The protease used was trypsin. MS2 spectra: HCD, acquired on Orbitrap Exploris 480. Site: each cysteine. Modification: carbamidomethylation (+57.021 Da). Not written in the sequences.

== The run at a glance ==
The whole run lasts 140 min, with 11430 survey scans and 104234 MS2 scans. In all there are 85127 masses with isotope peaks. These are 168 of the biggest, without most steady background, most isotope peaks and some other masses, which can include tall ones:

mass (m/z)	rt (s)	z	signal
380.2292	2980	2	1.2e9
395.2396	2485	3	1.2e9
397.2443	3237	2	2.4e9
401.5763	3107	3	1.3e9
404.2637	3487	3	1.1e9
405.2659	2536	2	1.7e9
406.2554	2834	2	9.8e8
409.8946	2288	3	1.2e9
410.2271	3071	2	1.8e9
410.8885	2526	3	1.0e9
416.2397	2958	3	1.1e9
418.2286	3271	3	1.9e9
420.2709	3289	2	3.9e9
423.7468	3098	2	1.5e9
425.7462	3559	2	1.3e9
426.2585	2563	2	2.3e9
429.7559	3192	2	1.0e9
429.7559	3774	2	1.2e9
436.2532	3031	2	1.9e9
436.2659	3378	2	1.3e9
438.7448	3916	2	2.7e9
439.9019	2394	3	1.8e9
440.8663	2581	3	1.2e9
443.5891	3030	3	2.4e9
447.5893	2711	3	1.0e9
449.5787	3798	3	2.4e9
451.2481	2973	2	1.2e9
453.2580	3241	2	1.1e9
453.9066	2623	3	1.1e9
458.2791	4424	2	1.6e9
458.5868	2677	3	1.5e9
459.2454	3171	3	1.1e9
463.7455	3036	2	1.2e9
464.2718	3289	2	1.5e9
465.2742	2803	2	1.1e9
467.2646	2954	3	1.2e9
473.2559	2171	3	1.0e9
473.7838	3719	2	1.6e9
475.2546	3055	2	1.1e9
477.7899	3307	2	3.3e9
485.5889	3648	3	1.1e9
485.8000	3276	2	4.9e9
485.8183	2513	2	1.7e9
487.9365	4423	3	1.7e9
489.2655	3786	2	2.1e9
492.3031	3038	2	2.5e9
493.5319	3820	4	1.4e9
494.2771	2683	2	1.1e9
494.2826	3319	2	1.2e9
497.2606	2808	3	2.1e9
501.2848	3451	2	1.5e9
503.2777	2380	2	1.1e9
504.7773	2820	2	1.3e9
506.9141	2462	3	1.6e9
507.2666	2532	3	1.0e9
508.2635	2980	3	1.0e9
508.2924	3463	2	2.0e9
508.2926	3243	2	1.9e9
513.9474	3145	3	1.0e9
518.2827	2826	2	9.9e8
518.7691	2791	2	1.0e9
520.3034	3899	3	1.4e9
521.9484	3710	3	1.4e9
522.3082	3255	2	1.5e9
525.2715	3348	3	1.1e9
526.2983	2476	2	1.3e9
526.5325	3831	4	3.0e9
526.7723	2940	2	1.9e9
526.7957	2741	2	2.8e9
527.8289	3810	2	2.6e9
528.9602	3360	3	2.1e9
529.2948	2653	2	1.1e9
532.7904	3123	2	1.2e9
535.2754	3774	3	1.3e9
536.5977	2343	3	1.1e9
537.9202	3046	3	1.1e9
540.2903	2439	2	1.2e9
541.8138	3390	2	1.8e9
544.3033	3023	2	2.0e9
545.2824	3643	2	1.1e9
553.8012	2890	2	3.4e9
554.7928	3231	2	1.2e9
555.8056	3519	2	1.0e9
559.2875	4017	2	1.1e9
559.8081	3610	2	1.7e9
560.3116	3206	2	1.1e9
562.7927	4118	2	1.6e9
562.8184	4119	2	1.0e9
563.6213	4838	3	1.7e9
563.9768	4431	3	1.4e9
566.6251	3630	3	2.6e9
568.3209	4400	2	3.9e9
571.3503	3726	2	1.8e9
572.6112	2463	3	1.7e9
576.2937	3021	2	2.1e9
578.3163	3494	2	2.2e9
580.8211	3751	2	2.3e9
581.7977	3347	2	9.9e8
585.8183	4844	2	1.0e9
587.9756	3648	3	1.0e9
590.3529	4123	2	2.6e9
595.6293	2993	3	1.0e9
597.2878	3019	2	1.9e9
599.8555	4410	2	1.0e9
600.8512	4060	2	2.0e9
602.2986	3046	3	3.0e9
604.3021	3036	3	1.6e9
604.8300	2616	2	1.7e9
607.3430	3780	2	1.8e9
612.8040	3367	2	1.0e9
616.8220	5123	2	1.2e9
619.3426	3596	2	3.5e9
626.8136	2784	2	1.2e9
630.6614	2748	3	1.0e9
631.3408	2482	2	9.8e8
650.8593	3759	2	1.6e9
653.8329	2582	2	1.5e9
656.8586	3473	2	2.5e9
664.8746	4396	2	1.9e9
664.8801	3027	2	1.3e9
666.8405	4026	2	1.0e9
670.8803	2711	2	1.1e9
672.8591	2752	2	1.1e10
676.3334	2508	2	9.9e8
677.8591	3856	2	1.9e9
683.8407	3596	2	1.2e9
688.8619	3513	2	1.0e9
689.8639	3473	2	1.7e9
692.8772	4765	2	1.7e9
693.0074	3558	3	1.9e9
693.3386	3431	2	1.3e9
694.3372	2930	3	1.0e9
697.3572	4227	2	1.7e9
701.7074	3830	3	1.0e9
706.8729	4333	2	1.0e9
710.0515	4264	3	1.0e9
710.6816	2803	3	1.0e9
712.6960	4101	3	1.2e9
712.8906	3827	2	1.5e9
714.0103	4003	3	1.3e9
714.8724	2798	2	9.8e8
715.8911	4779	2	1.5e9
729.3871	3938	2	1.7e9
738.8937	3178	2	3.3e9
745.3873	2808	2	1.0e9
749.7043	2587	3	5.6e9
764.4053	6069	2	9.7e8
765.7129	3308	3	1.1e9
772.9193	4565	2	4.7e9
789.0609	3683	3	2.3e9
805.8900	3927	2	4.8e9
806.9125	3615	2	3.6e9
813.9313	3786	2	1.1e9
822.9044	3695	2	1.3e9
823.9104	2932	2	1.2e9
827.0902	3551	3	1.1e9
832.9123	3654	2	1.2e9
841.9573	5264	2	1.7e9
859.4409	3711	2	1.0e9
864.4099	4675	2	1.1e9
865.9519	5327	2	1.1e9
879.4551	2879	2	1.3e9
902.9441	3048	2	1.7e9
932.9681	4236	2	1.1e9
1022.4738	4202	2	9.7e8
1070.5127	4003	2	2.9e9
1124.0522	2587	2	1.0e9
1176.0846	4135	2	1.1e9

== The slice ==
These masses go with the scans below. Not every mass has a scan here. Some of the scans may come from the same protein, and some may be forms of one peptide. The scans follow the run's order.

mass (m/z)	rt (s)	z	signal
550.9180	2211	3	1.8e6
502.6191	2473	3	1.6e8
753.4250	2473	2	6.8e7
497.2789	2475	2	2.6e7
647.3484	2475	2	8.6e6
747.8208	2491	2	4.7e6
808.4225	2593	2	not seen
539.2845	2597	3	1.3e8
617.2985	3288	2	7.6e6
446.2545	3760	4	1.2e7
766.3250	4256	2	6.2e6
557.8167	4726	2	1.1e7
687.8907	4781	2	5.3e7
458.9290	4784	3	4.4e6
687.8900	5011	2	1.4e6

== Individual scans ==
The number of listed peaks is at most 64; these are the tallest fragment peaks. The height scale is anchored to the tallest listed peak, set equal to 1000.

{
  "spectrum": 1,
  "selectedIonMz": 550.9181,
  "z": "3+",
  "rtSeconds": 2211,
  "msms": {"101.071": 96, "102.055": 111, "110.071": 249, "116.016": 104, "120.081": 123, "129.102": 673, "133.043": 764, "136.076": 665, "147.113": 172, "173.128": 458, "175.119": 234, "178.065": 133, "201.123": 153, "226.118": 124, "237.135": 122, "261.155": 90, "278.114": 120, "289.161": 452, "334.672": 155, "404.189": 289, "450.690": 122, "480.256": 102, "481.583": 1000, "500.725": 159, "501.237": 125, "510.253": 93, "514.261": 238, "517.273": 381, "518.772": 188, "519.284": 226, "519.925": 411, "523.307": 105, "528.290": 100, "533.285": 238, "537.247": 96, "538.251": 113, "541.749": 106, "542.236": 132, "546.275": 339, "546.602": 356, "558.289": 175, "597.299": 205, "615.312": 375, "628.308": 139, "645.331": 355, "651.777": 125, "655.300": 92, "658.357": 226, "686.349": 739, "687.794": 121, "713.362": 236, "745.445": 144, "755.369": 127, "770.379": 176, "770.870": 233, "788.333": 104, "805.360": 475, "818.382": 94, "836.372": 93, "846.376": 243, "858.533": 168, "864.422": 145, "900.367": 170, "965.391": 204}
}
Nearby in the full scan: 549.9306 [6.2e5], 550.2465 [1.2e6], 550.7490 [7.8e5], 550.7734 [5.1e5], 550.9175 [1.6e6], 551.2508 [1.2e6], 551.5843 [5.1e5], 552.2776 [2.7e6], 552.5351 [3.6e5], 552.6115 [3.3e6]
ID: REVETACCQLDNR
Posterior probability: 99%
Next best: none in contention
Annotation: 175.119 y1, 289.161 y2, 404.189 y3, 517.273 y4, 645.331 y5, 805.360 y6, 965.391 y7, 514.261 b4, 615.312 b5, 686.349 b6, 846.376 b7, 628.308 y5-NH3, 788.333 y6-NH3, 597.299 b5-H2O, 334.672 b6-H2O 2+, 818.382 a7, 101.071 Q immonium, 102.055 E immonium, 133.043 C(cam) immonium

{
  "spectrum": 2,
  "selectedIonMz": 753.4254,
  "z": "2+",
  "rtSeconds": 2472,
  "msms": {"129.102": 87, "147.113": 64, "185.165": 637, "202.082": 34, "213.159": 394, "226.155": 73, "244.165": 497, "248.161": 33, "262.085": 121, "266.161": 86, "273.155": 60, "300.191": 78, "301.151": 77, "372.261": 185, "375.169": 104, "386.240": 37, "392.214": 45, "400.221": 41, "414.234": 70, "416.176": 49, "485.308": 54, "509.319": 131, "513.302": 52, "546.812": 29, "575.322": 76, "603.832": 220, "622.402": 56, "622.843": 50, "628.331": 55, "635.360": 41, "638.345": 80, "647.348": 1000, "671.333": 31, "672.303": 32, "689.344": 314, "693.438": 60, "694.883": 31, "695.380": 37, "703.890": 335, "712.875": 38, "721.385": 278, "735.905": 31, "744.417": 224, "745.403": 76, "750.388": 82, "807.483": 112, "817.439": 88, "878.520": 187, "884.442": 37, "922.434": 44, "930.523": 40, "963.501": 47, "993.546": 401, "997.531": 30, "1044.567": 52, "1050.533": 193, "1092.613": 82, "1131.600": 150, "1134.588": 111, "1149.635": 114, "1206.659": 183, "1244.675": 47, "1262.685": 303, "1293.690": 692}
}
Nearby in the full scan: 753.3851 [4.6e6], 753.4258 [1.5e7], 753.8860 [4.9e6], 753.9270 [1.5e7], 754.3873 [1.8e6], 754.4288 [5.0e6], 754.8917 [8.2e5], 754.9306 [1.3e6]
ID: VLSGGVDANALHKPK
Posterior probability: 99%
Next best: none in contention
Annotation: 147.113 y1, 244.165 y2, 372.261 y3, 509.319 y4, 622.402 y5, 693.438 y6, 807.483 y7, 878.520 y8, 993.546 y9, 1092.613 y10, 546.812 y10 2+, 1149.635 y11, 575.322 y11 2+, 1206.659 y12, 603.832 y12 2+, 1293.690 y13, 647.348 y13 2+, 703.890 y14 2+, 213.159 b2, 300.191 b3, 414.234 b5, 513.302 b6, 628.331 b7, 884.442 b10, 997.531 b11, 1134.588 b12, 1262.685 b13, 129.102 y1-H2O, 226.155 y2-H2O, 638.345 y13-H2O 2+, 694.883 y14-H2O 2+, 695.380 y14-NH3 2+, 1244.675 b13-H2O, 622.843 b13-H2O 2+, 185.165 a2, 386.240 a5, 485.308 a6, 744.417 parent-H2O 2+, 202.082 int SGG, 266.161 int HK, 301.151 int SGGV
Likely co-fragmented peptide: M(ox)NLSNLKPAEGSTK, 2+, precursor 753.38. Ions: 248.161 y2, 262.085 b2, 375.169 b3, 392.214 y4, 689.344 y7, 817.439 y8, 930.523 y9, 1044.567 y10, 1131.600 y11

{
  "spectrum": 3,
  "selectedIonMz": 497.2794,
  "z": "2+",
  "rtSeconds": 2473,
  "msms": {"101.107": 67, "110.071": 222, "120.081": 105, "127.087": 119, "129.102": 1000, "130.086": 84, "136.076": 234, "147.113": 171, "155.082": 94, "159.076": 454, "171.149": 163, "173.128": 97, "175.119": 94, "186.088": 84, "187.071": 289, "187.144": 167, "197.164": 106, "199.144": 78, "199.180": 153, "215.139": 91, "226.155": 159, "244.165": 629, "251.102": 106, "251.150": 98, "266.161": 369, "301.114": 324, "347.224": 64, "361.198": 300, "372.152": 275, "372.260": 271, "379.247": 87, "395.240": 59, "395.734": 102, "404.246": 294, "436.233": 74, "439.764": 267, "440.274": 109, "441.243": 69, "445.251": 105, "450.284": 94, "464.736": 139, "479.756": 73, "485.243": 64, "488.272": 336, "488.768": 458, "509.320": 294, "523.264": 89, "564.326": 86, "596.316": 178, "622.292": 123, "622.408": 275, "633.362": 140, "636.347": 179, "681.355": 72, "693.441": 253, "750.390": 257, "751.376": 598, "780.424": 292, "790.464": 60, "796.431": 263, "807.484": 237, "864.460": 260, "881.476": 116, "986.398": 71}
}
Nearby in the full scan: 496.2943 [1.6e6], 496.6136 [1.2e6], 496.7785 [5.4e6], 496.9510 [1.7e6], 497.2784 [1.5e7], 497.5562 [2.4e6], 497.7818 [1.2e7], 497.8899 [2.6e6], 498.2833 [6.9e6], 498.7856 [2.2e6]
Relative to scan 2, the neutral mass is about 512.29 Da lighter. The two peak together, so the shorter may have broken off the longer in the ion source. Shared peaks include that scan's y1, y2, y3, y4, y5, y6 and y7. Shifted by that mass: scan 2's b10 to 372.152 (b4 here), b12 to 622.292 (b6 here), b13 to 750.390 (b7 here).
ID: DANALHKPK
Posterior probability: 99%
Next best: none in contention
Annotation: 147.113 y1, 244.165 y2, 372.260 y3, 509.320 y4, 622.408 y5, 693.441 y6, 347.224 y6 2+, 807.484 y7, 404.246 y7 2+, 439.764 y8 2+, 187.071 b2, 301.114 b3, 372.152 b4, 622.292 b6, 750.390 b7, 129.102 y1-H2O, 130.086 y1-NH3, 226.155 y2-H2O, 790.464 y7-NH3, 395.734 y7-NH3 2+, 159.076 a2, 488.272 parent-H2O 2+, 488.768 parent-NH3 2+, 186.088 int AN, 251.150 int LH, 266.161 int HK, 379.247 int LHK, 436.233 int NALH, 450.284 int ALHK, 101.107 K immonium, 110.071 H immonium

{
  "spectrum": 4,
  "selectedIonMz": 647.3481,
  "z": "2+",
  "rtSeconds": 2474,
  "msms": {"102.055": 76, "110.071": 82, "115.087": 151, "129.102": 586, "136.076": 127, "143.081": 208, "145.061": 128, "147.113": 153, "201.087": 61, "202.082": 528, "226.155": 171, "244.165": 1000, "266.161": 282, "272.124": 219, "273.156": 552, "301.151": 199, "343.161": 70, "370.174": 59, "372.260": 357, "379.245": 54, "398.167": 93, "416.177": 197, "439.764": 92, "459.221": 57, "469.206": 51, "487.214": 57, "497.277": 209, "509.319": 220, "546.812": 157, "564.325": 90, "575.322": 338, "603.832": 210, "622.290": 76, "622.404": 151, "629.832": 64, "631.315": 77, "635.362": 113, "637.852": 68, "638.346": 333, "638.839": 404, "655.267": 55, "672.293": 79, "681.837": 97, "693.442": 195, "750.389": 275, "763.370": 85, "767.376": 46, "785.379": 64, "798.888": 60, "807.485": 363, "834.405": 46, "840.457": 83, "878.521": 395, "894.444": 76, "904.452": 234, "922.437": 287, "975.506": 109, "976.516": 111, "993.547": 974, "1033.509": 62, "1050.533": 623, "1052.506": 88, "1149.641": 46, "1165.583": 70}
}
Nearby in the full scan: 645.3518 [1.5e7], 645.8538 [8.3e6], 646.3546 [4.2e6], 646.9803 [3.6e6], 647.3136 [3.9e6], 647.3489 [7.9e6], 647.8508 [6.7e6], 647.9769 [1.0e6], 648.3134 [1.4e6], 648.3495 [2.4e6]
Against scan 2, the neutral mass is about 212.15 Da lighter. The two peak together, so the shorter may have broken off the longer in the ion source. Shared peaks include that scan's y6, y7, y8, y9, y10 2+, y11, y11 2+ and y12 2+. Moved by the same mass: that scan's b5 to 202.082 (b3 here), b6 to 301.151 (b4 here), b7 to 416.177 (b5 here), b10 to 672.293 (b8 here), b11 to 785.379 (b9 here).
ID: SGGVDANALHKPK
Posterior probability: 99%
Next best: none in contention
Annotation: 147.113 y1, 244.165 y2, 372.260 y3, 509.319 y4, 622.404 y5, 693.442 y6, 807.485 y7, 878.521 y8, 439.764 y8 2+, 993.547 y9, 497.277 y9 2+, 546.812 y10 2+, 1149.641 y11, 575.322 y11 2+, 603.832 y12 2+, 145.061 b2, 202.082 b3, 301.151 b4, 416.177 b5, 487.214 b6, 672.293 b8, 785.379 b9, 922.437 b10, 1050.533 b11, 129.102 y1-H2O, 226.155 y2-H2O, 976.516 y9-NH3, 398.167 b5-H2O, 469.206 b6-H2O, 655.267 b8-NH3, 767.376 b9-H2O, 1033.509 b11-NH3, 273.156 a4, 459.221 a6, 894.444 a10, 638.346 parent-H2O 2+, 638.839 parent-NH3 2+, 266.161 int HK, 272.124 int GVD, 343.161 int GVDA, 379.245 int LHK, 110.071 H immonium

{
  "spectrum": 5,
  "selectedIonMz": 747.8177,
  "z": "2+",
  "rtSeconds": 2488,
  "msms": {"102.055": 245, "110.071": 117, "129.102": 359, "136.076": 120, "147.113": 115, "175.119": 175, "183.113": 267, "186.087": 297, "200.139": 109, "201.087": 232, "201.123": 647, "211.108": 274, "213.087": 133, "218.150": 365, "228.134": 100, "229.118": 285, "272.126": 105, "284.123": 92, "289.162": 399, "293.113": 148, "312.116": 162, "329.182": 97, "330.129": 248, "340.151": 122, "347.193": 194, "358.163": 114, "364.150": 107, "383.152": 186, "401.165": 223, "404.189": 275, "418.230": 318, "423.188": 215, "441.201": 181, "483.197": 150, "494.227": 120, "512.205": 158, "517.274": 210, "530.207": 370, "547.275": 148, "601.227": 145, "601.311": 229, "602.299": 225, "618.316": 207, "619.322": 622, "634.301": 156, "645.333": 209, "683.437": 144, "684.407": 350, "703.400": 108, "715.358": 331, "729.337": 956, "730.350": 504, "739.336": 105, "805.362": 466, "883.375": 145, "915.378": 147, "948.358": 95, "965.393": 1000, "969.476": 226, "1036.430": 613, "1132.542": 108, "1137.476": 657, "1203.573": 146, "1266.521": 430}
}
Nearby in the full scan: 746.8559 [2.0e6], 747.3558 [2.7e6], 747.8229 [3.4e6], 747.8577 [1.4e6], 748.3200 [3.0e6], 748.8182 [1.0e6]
Relative to scan 1, the neutral mass is about 156.11 Da lighter. The peaks in common include that scan's y1, y2, y3, y4, y5, y6 and y7.
ID: EVETACCQLDNR
Posterior probability: 99%
Next best: none in contention
Annotation: 175.119 y1, 289.162 y2, 404.189 y3, 517.274 y4, 645.333 y5, 805.362 y6, 965.393 y7, 483.197 y7 2+, 1036.430 y8, 1137.476 y9, 1266.521 y10, 229.118 b2, 358.163 b3, 948.358 y7-NH3, 211.108 b2-H2O, 340.151 b3-H2O, 441.201 b4-H2O, 102.055 a1, 201.123 a2

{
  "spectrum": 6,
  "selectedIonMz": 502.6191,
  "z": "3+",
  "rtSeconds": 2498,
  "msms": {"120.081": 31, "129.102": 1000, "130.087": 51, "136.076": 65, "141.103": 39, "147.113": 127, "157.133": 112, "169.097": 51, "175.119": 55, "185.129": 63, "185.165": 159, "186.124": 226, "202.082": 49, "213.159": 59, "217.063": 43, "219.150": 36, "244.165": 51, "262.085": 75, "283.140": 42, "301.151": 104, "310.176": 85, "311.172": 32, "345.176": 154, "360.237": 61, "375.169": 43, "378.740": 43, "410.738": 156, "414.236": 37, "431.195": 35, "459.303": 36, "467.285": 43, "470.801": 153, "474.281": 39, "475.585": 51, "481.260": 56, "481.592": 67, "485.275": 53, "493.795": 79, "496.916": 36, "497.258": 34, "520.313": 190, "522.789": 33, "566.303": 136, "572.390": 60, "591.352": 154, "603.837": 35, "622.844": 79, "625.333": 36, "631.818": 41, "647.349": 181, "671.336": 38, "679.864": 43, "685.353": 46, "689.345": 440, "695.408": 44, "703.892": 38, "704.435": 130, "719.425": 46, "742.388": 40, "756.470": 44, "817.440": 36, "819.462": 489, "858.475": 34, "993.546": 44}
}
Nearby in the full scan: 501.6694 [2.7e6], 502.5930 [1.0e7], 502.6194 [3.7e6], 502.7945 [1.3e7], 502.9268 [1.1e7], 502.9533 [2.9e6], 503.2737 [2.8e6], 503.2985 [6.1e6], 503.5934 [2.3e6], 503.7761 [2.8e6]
Same neutral mass as scan 2, at another charge and at about the same time. Shared peaks include that scan's b2, b5, y1, y2, y9, y12 2+, y13 2+ and y14 2+.
ID: VLSGGVDANALHKPK
Posterior probability: 90%
Next best: none in contention
Annotation: 147.113 y1, 244.165 y2, 993.546 y9, 603.837 y12 2+, 647.349 y13 2+, 703.892 y14 2+, 213.159 b2, 414.236 b5, 129.102 y1-H2O, 130.087 y1-NH3, 622.844 b13-H2O 2+, 185.165 a2
Likely co-fragmented peptide: GKDIAPLYK, 2+, precursor 502.79. Ions: 186.124 b2, 301.151 b3, 310.176 y2, 485.275 b5, 520.313 y4, 591.352 y5, 695.408 b7, 704.435 y6, 819.462 y7, 858.475 b8

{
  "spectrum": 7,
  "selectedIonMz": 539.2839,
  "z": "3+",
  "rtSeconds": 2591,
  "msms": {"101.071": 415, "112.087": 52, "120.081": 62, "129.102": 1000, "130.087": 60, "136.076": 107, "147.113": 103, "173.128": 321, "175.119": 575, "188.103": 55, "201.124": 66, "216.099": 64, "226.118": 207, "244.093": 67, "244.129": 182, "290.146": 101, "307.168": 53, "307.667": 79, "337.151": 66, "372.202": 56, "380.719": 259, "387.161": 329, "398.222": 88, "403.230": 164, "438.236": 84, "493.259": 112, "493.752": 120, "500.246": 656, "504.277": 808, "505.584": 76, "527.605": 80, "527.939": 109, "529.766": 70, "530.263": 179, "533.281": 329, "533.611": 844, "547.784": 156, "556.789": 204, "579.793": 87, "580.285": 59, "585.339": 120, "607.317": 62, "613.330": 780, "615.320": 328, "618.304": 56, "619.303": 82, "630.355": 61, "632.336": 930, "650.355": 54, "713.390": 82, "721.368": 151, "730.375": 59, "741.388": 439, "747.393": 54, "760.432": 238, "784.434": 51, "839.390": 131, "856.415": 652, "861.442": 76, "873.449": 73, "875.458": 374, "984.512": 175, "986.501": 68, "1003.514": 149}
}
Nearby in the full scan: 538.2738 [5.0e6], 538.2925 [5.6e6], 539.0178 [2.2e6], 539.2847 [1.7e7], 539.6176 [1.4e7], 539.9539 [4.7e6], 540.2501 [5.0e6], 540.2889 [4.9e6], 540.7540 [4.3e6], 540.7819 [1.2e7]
ID: RDDLLQDKQTLDR
Posterior probability: 99%
Next best: none in contention
Annotation: 175.119 y1, 290.146 y2, 403.230 y3, 504.277 y4, 632.336 y5, 760.432 y6, 380.719 y6 2+, 875.458 y7, 438.236 y7 2+, 1003.514 y8, 730.375 y12 2+, 387.161 b3, 500.246 b4, 613.330 b5, 307.168 b5 2+, 741.388 b6, 856.415 b7, 984.512 b8, 556.789 b9 2+, 607.317 b10 2+, 721.368 b12 2+, 244.129 y4-NH3 2+, 307.667 y5-H2O 2+, 372.202 y6-NH3 2+, 493.259 y8-H2O 2+, 493.752 y8-NH3 2+, 839.390 b7-NH3, 547.784 b9-H2O 2+, 585.339 a5, 713.390 a6, 533.281 parent-H2O 3+, 533.611 parent-NH3 3+, 216.099 int QD-CO, 244.093 int QD, 101.071 Q immonium, 112.087 R-NH3 immonium

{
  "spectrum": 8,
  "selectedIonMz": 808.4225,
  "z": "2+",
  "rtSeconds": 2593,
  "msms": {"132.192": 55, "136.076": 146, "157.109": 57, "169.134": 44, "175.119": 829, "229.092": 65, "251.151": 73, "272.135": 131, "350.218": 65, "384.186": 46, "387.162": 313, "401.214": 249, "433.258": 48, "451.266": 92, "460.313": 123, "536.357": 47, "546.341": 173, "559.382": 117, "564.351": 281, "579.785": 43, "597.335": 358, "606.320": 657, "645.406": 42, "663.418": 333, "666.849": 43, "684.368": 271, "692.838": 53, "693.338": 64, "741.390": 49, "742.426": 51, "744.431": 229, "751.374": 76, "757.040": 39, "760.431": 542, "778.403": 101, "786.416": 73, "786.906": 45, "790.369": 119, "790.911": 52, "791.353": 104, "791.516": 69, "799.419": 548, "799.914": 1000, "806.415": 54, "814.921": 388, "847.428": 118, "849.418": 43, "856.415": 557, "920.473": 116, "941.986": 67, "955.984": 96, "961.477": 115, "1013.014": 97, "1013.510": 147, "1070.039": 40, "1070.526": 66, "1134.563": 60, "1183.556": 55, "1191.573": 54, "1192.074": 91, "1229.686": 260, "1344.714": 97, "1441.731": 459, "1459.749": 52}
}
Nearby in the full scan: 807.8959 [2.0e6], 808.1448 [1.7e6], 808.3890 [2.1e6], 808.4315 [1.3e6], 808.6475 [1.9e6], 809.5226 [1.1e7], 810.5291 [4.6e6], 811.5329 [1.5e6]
The same neutral mass as scan 7, at another charge and at about the same time. The peaks in common include scan 7's b3, b6, b7, y1 and y6.
ID: RDDLLQDKQTLDR
Posterior probability: 99%
Next best: none in contention
Annotation: 175.119 y1, 760.431 y6, 1229.686 y10, 1344.714 y11, 1459.749 y12, 272.135 b2, 387.162 b3, 741.390 b6, 856.415 b7, 1441.731 b12, 157.109 y1-H2O, 742.426 y6-H2O, 799.419 parent-H2O 2+, 799.914 parent-NH3 2+
Likely co-fragmented peptide: NNNPRPVQQQRPAQPNANNENYSPVPER, 4+, precursor 807.89. Ions: 229.092 b2, 401.214 y3, 597.335 y5, 684.368 y6, 847.428 y7, 920.473 b8, 961.477 y8

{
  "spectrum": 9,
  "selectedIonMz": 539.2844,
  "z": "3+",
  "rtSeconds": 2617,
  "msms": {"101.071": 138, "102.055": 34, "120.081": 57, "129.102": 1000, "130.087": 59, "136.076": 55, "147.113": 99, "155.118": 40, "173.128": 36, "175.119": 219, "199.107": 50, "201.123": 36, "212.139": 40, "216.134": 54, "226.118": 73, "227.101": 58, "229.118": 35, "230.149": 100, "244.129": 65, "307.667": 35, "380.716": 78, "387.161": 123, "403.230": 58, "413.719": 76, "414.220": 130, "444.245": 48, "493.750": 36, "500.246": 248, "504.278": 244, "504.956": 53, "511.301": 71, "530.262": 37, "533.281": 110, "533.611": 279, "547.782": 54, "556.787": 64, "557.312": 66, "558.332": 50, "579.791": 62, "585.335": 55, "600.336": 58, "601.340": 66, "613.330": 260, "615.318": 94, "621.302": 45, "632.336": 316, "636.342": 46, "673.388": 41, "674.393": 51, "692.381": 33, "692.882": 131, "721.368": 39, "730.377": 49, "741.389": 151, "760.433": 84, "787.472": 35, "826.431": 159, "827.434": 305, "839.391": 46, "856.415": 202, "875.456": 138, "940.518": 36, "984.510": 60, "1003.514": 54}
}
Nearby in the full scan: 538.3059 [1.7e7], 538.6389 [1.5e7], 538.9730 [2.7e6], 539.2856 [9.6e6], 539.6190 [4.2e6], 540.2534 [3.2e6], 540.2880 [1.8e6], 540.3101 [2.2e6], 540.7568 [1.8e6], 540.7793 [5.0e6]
Same neutral mass as scan 8, at another charge and at about the same time. Recurring here: that scan's b3, b6, b7, y1 and y6.
ID: RDDLLQDKQTLDR
Posterior probability: 99%
Next best: none in contention
Annotation: 175.119 y1, 403.230 y3, 504.278 y4, 632.336 y5, 760.433 y6, 380.716 y6 2+, 875.456 y7, 1003.514 y8, 730.377 y12 2+, 387.161 b3, 500.246 b4, 613.330 b5, 741.389 b6, 856.415 b7, 984.510 b8, 556.787 b9 2+, 721.368 b12 2+, 244.129 y4-NH3 2+, 307.667 y5-H2O 2+, 493.750 y8-NH3 2+, 839.391 b7-NH3, 547.782 b9-H2O 2+, 585.335 a5, 533.281 parent-H2O 3+, 533.611 parent-NH3 3+, 201.123 int DL-CO, 229.118 int DL, 101.071 Q immonium

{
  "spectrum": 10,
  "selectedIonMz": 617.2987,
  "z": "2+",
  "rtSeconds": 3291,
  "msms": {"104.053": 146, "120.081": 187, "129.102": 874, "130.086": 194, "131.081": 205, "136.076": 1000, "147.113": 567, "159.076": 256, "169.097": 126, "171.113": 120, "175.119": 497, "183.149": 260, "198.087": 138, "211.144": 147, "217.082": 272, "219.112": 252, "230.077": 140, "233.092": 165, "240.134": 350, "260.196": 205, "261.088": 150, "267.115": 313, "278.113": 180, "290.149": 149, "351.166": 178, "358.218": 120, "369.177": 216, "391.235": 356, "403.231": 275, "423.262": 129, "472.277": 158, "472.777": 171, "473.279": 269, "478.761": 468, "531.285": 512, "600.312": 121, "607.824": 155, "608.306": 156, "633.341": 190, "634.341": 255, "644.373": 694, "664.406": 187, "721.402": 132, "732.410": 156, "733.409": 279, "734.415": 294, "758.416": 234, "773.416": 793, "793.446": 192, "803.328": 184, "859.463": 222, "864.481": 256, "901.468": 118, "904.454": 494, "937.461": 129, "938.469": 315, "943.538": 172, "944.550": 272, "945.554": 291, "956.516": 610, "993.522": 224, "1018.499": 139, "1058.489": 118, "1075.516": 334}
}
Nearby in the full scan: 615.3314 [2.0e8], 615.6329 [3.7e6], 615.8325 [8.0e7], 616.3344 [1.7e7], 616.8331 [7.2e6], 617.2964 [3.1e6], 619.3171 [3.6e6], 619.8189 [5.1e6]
ID: GTGNMELQLDR
Posterior probability: 99%
Next best: none in contention
Annotation: 175.119 y1, 290.149 y2, 403.231 y3, 531.285 y4, 644.373 y5, 773.416 y6, 904.454 y7, 1018.499 y8, 1075.516 y9, 159.076 b2, 1058.489 y9-NH3, 198.087 b3-H2O, 131.081 a2, 104.053 M immonium

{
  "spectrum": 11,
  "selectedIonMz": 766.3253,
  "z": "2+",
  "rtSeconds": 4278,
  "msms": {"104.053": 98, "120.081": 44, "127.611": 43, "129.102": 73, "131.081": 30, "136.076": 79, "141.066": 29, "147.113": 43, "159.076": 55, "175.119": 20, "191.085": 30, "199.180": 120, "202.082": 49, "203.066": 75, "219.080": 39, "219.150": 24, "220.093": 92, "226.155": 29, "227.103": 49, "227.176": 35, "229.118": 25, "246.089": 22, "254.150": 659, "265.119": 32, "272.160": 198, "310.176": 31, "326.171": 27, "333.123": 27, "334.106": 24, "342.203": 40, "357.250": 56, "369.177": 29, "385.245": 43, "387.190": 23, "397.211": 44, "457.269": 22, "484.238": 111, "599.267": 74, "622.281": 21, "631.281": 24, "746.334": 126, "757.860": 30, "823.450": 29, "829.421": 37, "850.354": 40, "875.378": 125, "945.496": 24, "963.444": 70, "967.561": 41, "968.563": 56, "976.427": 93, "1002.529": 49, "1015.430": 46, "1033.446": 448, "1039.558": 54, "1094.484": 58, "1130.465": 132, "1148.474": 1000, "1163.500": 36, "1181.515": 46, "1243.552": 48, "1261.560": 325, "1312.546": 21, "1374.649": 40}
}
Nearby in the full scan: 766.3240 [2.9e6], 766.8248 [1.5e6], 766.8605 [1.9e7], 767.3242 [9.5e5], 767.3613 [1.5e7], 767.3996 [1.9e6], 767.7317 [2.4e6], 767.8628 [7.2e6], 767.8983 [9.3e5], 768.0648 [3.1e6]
ID: TKDNDEFLMSMNS
Posterior probability: 90%
Next best: none in contention
Annotation: 220.093 y2, 850.354 b7, 963.444 b8, 1094.484 b9, 1181.515 b10, 1312.546 b11, 202.082 y2-H2O, 203.066 y2-NH3, 333.123 y3-H2O, 334.106 y3-NH3, 1163.500 b10-H2O, 104.053 M immonium, 120.081 F immonium
Likely co-fragmented peptide: GTLIDGTEFDSSYK, 2+, precursor 766.86. Ions: 147.113 y1, 159.076 b2, 272.160 b3, 310.176 y2, 385.245 b4, 397.211 y3, 484.238 y4, 599.267 y5, 746.334 y6, 875.378 y7, 976.427 y8, 1033.446 y9, 1148.474 y10, 1261.560 y11, 1374.649 y12

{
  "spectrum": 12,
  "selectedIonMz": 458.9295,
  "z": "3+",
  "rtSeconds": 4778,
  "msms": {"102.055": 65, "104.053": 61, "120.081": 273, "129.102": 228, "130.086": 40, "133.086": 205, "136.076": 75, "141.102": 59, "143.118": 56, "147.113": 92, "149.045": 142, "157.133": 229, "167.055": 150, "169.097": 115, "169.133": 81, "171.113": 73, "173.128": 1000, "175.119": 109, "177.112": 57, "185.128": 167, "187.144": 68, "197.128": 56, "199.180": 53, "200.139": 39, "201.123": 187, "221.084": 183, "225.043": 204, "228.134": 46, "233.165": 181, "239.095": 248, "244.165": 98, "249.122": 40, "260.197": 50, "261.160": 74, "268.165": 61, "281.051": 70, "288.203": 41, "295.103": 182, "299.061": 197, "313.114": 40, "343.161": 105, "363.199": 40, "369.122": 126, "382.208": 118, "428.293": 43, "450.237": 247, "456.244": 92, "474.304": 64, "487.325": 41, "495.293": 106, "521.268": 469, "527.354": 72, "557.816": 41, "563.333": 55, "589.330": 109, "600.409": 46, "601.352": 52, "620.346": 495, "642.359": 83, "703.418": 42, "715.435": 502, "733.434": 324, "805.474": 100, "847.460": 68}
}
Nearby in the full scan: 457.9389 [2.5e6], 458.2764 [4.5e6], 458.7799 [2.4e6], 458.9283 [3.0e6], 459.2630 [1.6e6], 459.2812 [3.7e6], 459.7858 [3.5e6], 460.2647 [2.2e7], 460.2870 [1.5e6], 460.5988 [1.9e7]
ID: IFPAVNIVASSTR
Posterior probability: 99%
Next best: none in contention
Annotation: 175.119 y1, 363.199 y3, 450.237 y4, 521.268 y5, 620.346 y6, 733.434 y7, 847.460 y8, 557.816 y11 2+, 261.160 b2, 642.359 b6, 233.165 a2, 268.165 int PAV, 382.208 int PAVN, 495.293 int PAVNI, 120.081 F immonium

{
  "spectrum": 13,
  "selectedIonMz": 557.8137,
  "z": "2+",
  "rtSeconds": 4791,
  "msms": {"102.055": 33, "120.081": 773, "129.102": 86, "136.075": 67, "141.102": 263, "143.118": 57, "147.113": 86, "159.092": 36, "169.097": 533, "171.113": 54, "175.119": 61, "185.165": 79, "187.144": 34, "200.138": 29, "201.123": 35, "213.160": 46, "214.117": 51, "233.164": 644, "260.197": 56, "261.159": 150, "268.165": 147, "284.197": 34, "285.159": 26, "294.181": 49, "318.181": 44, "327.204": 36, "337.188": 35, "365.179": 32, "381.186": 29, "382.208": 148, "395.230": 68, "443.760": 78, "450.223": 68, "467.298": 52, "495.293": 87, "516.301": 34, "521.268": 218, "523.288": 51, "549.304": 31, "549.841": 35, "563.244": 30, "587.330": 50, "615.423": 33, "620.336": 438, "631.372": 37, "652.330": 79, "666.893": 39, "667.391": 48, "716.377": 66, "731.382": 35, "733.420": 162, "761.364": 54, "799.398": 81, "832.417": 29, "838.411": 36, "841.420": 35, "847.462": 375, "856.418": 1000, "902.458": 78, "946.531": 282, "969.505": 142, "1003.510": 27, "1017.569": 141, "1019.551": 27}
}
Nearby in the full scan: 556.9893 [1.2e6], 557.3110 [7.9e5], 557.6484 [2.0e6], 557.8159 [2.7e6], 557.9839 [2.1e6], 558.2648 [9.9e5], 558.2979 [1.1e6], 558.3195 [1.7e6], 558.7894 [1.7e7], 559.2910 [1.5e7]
Compared with scan 12, the neutral mass is about 260.15 Da lighter. Recurring here: scan 12's y1, y5, y6, y7 and y8. Shifted by that mass: scan 12's b6 to 382.208 (b4 here).
ID: PAVNIVASSTR
Posterior probability: 99%
Next best: none in contention
Annotation: 175.119 y1, 521.268 y5, 620.336 y6, 733.420 y7, 847.462 y8, 946.531 y9, 1017.569 y10, 169.097 b2, 268.165 b3, 382.208 b4, 495.293 b5, 365.179 b4-NH3, 141.102 a2, 467.298 a5, 549.304 parent-NH3 2+, 284.197 int IVA, 327.204 int VNI

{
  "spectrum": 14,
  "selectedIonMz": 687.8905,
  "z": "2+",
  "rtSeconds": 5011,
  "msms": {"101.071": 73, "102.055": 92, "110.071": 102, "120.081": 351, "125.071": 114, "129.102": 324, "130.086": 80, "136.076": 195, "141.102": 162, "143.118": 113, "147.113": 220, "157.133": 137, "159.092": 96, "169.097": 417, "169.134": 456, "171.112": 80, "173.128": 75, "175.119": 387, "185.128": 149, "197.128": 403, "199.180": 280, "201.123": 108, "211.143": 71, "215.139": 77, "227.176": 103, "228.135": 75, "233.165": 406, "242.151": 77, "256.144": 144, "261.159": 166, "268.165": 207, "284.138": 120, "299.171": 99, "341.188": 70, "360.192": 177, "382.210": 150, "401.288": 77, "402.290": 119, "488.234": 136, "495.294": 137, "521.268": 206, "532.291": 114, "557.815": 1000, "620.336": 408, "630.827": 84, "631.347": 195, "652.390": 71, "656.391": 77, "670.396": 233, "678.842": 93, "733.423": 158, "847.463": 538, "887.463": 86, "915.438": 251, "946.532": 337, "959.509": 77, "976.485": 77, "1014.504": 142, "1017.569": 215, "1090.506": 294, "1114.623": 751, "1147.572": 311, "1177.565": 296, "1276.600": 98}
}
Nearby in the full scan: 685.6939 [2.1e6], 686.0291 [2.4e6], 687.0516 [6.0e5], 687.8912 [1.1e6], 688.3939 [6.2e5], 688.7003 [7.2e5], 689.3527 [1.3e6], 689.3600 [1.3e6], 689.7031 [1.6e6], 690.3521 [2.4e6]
Same neutral mass as scan 12, at another charge, but 4 min later. Shared peaks include scan 12's b2, y1, y5, y6, y7, y8 and y11 2+.
ID: IFPAVNIVASSTR
Posterior probability: 99%
Next best: none in contention
Annotation: 175.119 y1, 521.268 y5, 620.336 y6, 733.423 y7, 847.463 y8, 946.532 y9, 1017.569 y10, 1114.623 y11, 557.815 y11 2+, 631.347 y12 2+, 261.159 b2, 233.165 a2, 268.165 int PAV, 382.210 int PAVN, 495.294 int PAVNI, 120.081 F immonium

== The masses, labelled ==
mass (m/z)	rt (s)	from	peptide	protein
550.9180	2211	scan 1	REVETACCQLDNR	Uncharacterized protein (A0A139KVR6)
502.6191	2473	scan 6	VLSGGVDANALHKPK	rho
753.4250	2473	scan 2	VLSGGVDANALHKPK	rho
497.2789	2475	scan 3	DANALHKPK	rho
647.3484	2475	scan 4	SGGVDANALHKPK	rho
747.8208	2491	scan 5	EVETACCQLDNR	Uncharacterized protein (A0A139KVR6)
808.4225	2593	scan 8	RDDLLQDKQTLDR	rho
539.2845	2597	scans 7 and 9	RDDLLQDKQTLDR	rho
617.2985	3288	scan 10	GTGNMELQLDR	rho
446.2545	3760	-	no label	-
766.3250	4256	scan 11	TKDNDEFLMSMNS	rho
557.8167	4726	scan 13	PAVNIVASSTR	rho
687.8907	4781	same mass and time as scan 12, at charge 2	IFPAVNIVASSTR	rho
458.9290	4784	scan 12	IFPAVNIVASSTR	rho
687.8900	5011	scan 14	IFPAVNIVASSTR	rho

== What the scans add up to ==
- Scans 1 and 5: 2 peptides of Uncharacterized protein (DW712_16255, A0A139KVR6, Bacteroides intestinalis). These scans cover residues 33-45 of its 63 residues.
- Scans 2, 3, 4, 6, 7, 8, 9, 10, 11, 12, 13 and 14: 8 peptides of Transcription termination factor Rho (rho, A0AAQ0RRM6, Bacteroides intestinalis). These scans cover residues 553-567, 606-616, 623-648 and 675-687 of its 687 residues.